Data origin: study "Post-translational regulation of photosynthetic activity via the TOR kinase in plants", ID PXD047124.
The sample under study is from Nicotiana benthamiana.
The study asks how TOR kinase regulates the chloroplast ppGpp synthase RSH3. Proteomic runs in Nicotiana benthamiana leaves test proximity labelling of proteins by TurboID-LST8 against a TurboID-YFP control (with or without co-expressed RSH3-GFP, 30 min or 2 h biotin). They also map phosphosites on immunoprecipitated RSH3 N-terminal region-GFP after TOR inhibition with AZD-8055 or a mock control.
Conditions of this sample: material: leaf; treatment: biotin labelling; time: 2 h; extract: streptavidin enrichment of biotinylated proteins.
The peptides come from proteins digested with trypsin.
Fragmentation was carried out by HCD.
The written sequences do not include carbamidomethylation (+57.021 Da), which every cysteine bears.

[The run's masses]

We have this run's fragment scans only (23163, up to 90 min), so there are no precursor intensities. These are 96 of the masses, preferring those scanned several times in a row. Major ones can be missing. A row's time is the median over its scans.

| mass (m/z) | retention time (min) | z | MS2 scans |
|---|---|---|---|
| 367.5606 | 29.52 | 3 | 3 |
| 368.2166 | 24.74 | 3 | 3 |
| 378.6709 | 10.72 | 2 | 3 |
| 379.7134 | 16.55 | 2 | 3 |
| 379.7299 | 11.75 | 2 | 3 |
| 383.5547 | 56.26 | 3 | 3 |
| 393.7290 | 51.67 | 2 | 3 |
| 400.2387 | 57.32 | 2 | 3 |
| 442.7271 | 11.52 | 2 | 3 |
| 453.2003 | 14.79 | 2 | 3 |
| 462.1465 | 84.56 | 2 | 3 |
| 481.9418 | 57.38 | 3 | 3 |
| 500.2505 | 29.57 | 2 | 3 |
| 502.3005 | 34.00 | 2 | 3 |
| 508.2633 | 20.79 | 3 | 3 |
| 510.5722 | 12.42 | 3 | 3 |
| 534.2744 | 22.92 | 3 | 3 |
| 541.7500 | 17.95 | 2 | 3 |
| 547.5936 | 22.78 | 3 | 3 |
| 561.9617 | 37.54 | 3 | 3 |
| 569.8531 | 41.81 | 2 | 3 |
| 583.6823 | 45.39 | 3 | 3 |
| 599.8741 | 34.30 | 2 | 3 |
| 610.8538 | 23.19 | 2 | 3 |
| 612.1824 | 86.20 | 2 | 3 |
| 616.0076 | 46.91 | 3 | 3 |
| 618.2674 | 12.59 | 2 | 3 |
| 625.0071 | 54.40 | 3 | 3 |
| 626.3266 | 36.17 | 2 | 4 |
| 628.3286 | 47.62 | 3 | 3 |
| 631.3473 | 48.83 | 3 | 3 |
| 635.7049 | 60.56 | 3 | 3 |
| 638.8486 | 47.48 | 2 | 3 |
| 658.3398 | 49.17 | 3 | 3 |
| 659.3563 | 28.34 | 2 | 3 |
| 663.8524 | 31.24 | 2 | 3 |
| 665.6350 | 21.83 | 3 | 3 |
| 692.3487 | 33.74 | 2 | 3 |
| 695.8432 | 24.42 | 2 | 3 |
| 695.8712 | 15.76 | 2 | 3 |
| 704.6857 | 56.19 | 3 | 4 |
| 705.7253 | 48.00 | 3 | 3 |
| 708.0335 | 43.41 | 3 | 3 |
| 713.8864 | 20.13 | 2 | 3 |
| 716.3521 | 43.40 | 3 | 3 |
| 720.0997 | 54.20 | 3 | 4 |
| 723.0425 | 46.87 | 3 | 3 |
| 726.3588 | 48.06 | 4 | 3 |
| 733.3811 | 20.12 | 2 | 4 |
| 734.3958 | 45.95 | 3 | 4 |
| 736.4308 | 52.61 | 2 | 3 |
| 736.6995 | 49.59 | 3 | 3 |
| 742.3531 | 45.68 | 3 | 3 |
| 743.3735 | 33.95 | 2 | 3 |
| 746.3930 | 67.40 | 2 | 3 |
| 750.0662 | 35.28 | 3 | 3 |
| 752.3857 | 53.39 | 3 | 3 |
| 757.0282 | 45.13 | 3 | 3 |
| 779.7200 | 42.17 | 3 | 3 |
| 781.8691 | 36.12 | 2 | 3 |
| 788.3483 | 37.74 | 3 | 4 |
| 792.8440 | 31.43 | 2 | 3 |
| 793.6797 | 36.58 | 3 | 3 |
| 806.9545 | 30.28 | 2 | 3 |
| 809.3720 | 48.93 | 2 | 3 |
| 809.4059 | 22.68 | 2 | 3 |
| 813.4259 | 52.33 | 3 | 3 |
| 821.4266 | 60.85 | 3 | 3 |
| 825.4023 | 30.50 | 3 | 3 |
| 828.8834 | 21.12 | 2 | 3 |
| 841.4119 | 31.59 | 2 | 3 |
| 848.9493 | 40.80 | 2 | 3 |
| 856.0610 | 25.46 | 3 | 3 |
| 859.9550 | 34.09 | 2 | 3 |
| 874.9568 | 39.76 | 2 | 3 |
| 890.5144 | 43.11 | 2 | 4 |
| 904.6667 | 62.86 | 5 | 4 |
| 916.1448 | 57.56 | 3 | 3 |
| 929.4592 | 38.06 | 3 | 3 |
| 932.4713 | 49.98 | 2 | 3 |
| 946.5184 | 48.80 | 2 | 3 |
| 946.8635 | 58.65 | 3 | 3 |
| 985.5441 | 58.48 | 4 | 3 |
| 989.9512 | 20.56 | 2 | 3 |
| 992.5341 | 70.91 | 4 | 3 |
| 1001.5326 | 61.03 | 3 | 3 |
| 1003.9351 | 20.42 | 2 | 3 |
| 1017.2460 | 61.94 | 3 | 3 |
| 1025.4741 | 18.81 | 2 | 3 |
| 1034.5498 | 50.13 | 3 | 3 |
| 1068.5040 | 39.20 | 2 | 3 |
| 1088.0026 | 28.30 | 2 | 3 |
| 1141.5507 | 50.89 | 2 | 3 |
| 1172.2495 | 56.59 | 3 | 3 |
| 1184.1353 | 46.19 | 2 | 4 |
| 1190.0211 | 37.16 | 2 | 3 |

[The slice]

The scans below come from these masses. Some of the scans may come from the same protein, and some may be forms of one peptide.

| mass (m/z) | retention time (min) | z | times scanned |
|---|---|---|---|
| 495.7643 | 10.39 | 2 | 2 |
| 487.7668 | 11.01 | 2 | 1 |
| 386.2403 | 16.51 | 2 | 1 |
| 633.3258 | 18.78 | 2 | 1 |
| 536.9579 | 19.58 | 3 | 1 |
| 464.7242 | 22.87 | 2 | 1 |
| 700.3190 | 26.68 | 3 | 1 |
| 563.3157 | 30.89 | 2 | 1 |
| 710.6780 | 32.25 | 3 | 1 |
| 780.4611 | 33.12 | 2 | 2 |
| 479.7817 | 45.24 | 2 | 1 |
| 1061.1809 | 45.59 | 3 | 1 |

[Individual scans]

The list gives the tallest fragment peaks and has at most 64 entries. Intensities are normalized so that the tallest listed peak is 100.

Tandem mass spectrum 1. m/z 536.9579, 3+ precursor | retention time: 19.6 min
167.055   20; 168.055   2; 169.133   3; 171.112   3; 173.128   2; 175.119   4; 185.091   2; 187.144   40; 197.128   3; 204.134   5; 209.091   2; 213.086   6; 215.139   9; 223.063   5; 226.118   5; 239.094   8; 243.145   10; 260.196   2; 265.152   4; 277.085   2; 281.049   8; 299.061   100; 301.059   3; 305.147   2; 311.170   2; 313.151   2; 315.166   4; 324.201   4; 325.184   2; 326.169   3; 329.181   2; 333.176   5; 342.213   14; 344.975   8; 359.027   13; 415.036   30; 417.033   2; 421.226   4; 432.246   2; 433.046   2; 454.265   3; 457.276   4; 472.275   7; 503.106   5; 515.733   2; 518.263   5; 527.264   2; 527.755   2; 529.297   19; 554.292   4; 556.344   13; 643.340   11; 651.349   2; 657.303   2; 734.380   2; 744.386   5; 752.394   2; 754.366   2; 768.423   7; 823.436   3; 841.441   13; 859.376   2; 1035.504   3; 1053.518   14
First choice: TLNKVPDPTNPVEGK, probability 0.99
Fragment ions: 187.144 is a2, 197.128 is b2-H2O, 204.134 is y2, 215.139 is b2, 265.152 is y5 2+, 311.170 is b3-H2O, 313.151 is internal PTN, 315.166 is y3-H2O, 326.169 is internal PVE, 329.181 is b3, 333.176 is y3, 342.213 is internal NKV, 421.226 is y8 2+, 432.246 is y4, 457.276 is b4, 518.263 is y10-H2O 2+, 527.264 is y10 2+, 529.297 is y5, 556.344 is b5, 643.340 is y6, 744.386 is y7, 768.423 is b7, 823.436 is y8-H2O, 841.441 is y8, 1035.504 is y10-H2O, 1053.518 is y10

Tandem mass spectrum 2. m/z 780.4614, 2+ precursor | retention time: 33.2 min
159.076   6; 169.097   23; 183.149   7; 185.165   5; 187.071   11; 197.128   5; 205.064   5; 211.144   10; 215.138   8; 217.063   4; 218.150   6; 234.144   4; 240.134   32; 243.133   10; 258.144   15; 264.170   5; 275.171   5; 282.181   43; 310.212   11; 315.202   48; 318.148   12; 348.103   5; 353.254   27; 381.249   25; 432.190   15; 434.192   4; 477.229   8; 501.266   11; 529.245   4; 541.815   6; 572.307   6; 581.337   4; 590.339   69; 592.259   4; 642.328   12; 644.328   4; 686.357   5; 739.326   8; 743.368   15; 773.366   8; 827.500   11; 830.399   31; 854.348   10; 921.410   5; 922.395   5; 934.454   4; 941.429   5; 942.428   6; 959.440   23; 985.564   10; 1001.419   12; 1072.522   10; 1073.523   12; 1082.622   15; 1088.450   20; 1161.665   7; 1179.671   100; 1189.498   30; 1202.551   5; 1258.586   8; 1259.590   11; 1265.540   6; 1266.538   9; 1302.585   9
First choice: APLVPPGTPVVNALSK, probability 0.90
Fragment ions: 169.097 is b2, 234.144 is y2, 264.170 is b3-H2O, 282.181 is b3, 310.212 is internal PLV, 353.254 is a4, 381.249 is b4, 541.815 is y11 2+, 581.337 is y12-H2O 2+, 590.339 is y12 2+, 827.500 is y8, 985.564 is y10, 1082.622 is y11, 1161.665 is y12-H2O, 1179.671 is y12

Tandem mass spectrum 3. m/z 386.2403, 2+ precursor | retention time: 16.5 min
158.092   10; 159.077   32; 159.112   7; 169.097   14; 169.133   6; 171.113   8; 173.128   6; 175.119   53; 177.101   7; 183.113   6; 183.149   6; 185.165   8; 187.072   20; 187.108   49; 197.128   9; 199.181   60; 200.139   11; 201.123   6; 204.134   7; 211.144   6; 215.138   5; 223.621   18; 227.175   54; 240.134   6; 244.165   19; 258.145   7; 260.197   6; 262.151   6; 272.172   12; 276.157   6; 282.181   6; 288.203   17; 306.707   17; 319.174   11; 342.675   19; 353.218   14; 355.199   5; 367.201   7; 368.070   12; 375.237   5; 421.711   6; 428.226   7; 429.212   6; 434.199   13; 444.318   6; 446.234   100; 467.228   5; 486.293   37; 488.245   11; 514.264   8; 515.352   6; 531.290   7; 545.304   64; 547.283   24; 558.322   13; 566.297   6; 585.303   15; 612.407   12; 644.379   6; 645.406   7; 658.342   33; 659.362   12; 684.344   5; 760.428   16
First choice: LLVPSSR, probability 0.45
Fragment ions: 158.092 is y1-NH3, 175.119 is y1, 199.181 is a2, 223.621 is y4 2+, 227.175 is b2, 262.151 is y2, 428.226 is y4-H2O, 429.212 is y4-NH3, 446.234 is y4, 545.304 is y5

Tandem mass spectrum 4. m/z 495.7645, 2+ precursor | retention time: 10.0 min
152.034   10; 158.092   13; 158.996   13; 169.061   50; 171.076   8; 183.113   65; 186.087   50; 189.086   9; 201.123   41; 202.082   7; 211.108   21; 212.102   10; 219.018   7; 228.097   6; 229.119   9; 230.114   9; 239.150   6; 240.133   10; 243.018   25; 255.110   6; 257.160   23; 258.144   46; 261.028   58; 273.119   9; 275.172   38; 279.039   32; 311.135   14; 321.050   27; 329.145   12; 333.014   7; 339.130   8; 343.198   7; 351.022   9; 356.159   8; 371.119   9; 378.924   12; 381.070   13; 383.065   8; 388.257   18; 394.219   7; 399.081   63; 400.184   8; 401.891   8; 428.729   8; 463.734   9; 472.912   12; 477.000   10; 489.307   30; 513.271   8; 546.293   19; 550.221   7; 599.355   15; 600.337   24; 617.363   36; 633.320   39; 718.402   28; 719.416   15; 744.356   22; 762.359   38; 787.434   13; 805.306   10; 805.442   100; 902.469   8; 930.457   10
First choice: ANSTQTLQK, probability 0.99
Fragment ions: 158.092 is a2, 169.061 is b2-NH3, 186.087 is b2, 255.110 is b3-H2O, 257.160 is y2-H2O, 258.144 is y2-NH3, 273.119 is b3, 275.172 is y2, 343.198 is internal QTL, 356.159 is b4-H2O, 388.257 is y3, 394.219 is y7-H2O 2+, 489.307 is y4, 599.355 is y5-H2O, 600.337 is y5-NH3, 617.363 is y5, 718.402 is y6, 787.434 is y7-H2O, 805.442 is y7

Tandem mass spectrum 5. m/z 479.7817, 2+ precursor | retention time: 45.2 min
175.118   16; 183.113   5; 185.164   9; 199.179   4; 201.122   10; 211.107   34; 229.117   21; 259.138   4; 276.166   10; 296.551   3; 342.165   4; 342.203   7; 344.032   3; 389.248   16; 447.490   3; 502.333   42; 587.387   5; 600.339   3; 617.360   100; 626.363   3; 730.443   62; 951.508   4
First choice: [+42.0106]-SVIDILTR, probability 0.99
Fragment ions: 175.118 is y1, 201.122 is a2, 211.107 is b2-H2O, 229.117 is b2, 259.138 is y2-NH3, 276.166 is y2, 342.203 is b3, 389.248 is y3, 502.333 is y4, 600.339 is y5-NH3, 617.360 is y5, 730.443 is y6

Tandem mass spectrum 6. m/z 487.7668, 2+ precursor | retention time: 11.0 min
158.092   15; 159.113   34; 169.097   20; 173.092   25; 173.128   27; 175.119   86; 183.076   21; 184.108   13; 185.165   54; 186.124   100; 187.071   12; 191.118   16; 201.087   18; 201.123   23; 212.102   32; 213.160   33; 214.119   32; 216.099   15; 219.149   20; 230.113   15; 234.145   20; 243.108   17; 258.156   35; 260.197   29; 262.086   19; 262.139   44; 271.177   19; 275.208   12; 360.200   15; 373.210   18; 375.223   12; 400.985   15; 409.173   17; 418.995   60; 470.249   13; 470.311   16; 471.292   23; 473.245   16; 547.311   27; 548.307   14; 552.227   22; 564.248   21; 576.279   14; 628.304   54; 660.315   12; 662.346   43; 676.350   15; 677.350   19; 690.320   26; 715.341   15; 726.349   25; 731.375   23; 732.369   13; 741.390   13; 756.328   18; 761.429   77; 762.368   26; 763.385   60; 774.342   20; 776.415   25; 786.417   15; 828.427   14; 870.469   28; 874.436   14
First choice: NVVNQTTAK, probability 0.95
Fragment ions: 186.124 is a2, 201.123 is y2-NH3, 214.119 is b2, 548.307 is y5, 662.346 is y6, 761.429 is y7, 828.427 is b8

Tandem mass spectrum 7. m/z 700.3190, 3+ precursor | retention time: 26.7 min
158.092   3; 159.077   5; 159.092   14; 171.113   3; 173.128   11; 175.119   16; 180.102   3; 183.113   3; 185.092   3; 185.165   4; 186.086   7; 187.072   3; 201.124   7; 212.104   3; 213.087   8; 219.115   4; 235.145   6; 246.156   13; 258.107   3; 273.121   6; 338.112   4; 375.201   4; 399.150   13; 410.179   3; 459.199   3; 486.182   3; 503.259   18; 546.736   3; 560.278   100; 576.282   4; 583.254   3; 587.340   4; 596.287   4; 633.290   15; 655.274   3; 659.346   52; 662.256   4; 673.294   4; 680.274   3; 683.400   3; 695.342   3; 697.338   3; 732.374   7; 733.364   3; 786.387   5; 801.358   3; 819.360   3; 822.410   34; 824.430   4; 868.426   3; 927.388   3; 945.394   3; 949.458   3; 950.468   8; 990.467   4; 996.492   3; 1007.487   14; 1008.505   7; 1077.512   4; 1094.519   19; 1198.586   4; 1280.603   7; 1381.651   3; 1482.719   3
First choice: unidentified

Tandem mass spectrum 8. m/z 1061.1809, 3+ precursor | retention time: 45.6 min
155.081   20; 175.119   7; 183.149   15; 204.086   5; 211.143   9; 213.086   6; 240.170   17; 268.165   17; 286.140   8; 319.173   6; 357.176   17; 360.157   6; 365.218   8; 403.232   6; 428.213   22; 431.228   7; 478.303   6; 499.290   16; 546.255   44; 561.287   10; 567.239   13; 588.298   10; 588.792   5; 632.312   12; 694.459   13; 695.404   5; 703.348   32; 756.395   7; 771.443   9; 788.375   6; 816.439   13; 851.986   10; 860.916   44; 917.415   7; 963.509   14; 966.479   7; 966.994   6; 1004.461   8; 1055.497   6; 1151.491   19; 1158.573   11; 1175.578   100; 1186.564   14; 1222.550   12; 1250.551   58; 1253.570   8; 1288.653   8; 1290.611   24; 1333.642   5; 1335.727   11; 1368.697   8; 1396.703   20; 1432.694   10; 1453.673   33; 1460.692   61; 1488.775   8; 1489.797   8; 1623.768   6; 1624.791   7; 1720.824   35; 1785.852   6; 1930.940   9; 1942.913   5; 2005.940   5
First choice: QLRPYM[+15.9949]ESMVPLPGIYDPDFIAANQGSR, probability 0.85
Fragment ions: 155.081 is internal PG, 175.119 is y1, 183.149 is internal PL-CO, 211.143 is internal PL, 213.086 is internal DP, 268.165 is internal LPG, 319.173 is y3, 360.157 is internal PDF, 365.218 is internal PLPG, 403.232 is internal FIAA, 431.228 is internal PGIY, 478.303 is internal PLPGI, 546.255 is internal PGIYD, 588.298 is y11 2+, 632.312 is y6, 703.348 is y7, 788.375 is b6-NH3, 816.439 is y8, 860.916 is y16 2+, 917.415 is b7-NH3, 963.509 is y9, 1004.461 is b8-NH3, 1055.497 is p-NH3 3+, 1175.578 is y11, 1253.570 is y23-H2O 2+, 1290.611 is y12, 1453.673 is y13, 1460.692 is b26 2+, 1623.768 is y15, 1720.824 is y16, 1930.940 is y18

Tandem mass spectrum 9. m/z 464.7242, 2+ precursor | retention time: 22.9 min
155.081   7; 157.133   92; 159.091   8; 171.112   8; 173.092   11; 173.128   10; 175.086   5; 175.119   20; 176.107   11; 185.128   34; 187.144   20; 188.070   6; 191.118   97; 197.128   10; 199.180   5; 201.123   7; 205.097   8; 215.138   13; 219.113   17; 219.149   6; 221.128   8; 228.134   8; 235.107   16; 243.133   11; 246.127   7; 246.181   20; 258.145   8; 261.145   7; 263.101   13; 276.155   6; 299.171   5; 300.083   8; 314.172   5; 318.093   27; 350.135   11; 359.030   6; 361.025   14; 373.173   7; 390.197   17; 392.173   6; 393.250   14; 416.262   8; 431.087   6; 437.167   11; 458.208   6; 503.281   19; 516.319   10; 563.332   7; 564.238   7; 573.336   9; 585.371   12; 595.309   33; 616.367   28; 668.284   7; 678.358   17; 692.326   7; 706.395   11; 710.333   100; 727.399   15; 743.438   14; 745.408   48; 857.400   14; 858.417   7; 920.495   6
First choice: AFDSDFVK, probability 0.99
Fragment ions: 191.118 is a2, 219.113 is b2, 246.127 is y4-NH3 2+, 246.181 is y2, 300.083 is internal DSD-H2O, 318.093 is internal DSD, 350.135 is internal FDS, 393.250 is y3, 595.309 is y5, 692.326 is y6-H2O, 710.333 is y6, 857.400 is y7

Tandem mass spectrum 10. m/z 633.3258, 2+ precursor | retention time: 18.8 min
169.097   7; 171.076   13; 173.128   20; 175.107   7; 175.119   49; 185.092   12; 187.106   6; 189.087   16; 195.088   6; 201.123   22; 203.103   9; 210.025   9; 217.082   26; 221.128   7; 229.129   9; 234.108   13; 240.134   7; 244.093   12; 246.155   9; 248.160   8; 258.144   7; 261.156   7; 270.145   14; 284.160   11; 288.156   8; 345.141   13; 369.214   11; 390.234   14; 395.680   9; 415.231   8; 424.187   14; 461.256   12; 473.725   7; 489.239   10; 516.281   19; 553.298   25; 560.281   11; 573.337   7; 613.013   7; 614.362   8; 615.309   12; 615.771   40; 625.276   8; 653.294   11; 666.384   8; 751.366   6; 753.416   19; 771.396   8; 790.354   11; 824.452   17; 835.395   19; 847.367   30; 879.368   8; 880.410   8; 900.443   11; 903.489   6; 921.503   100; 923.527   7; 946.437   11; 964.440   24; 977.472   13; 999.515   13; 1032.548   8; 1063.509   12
First choice: TDQPASLYAATK, probability 0.90
Fragment ions: 189.087 is a2, 217.082 is b2, 248.160 is y2, 345.141 is b3, 369.214 is internal PASL, 390.234 is y4, 424.187 is b4-H2O, 461.256 is y9 2+, 516.281 is y10-H2O 2+, 553.298 is y5, 666.384 is y6, 753.416 is y7, 824.452 is y8, 903.489 is y9-H2O, 921.503 is y9

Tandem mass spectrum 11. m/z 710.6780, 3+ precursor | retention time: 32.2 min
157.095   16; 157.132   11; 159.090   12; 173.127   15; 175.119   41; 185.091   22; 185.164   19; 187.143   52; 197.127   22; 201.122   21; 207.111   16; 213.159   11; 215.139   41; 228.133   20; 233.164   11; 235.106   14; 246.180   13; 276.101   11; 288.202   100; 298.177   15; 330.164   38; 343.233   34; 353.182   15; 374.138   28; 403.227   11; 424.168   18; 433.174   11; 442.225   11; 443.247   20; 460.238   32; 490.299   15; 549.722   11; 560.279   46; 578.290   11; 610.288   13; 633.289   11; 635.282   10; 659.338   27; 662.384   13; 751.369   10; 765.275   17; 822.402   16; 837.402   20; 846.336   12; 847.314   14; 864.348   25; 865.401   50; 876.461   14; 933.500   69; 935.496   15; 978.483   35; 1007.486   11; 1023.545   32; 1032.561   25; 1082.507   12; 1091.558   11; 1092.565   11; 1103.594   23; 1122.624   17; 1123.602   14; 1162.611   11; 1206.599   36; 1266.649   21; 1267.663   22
First choice: M[+15.9949]QSSNNSVYAVGDVATFPVK, probability 0.99
Fragment ions: 228.133 is internal AVG, 246.180 is y2, 276.101 is b2, 343.233 is y3, 490.299 is y4, 662.384 is y6, 765.275 is b7, 846.336 is b8-H2O, 847.314 is b8-NH3, 864.348 is b8, 876.461 is y8, 933.500 is y9, 1032.561 is y10, 1103.594 is y11, 1266.649 is y12

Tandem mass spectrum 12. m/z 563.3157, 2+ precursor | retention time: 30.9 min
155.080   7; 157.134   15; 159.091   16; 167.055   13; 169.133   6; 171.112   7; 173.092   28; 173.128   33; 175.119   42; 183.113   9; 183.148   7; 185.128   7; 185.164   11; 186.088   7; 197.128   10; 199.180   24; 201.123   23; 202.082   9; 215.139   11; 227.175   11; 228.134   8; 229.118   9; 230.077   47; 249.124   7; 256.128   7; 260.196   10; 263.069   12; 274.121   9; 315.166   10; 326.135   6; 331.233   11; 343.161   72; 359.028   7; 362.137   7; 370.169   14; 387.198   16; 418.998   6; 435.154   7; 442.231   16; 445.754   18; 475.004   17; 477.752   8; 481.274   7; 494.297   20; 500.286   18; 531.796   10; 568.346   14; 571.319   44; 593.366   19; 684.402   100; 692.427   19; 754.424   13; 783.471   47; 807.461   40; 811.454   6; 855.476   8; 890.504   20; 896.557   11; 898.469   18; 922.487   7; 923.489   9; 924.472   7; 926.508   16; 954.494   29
First choice: NDLVLALPDR, probability 0.99
Fragment ions: 157.134 is internal LA-CO, 175.119 is y1, 185.128 is internal LA, 201.123 is internal DL-CO, 202.082 is a2, 229.118 is internal DL, 230.077 is b2, 315.166 is a3, 326.135 is b3-NH3, 343.161 is b3, 370.169 is y3-NH3, 387.198 is y3, 442.231 is b4, 500.286 is y4, 571.319 is y5, 684.402 is y6, 783.471 is y7, 896.557 is y8

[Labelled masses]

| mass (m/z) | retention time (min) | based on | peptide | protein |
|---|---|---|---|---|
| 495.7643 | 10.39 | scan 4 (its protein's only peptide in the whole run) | ANSTQTLQK | Protein ECERIFERUM 26-like (A0A1U7WYP6) (rests on one peptide) |
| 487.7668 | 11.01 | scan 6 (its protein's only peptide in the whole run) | NVVNQTTAK | Brefeldin A-inhibited guanine nucleotide-exchange protein 2-like (A0A1U7YIL0) (rests on one peptide) |
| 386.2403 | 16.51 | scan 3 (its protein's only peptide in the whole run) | LLVPSSR (only a guess) | KH domain-containing protein At4g18375 (A0A1U7VG98), if the peptide is right (rests on one peptide) |
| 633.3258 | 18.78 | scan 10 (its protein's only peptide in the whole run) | TDQPASLYAATK | UDP-glucuronate 4-epimerase (A0A1U7WTJ7) (rests on one peptide) |
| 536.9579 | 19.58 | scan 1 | TLNKVPDPTNPVEGK | glucose-6-phosphate 1-epimerase (A0A1U7Y3F0) |
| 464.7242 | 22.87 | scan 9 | AFDSDFVK | SKP1-like protein (A0A1U7XAB5) |
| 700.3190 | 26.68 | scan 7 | unassigned | - |
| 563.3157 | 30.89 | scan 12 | NDLVLALPDR | Syntaxin-71-like (A0A1U7VMJ0) |
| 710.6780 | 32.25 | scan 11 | M[+15.9949]QSSNNSVYAVGDVATFPVK | monodehydroascorbate reductase (NADH) (A0A1U7VK36) |
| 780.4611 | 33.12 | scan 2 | APLVPPGTPVVNALSK | Inositol-3-phosphate synthase (Q9LW96) |
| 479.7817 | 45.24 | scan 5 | [+42.0106]-SVIDILTR | Syntaxin-71-like (A0A1U7VMJ0) |
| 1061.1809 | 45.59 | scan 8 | QLRPYM[+15.9949]ESMVPLPGIYDPDFIAANQGSR | Inositol-3-phosphate synthase (Q9LW96) |

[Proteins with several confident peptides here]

- Scans 2 and 8: 2 peptides of Inositol-3-phosphate synthase (Q9LW96, Nicotiana tabacum). These scans cover residues 166-193 and 469-484 of its 510 residues.
- Scans 5 and 12: 2 peptides of Syntaxin-71-like (LOC104218712, A0A1U7VMJ0, Nicotiana sylvestris). These scans cover residues 2-9 and 107-116 of its 265 residues.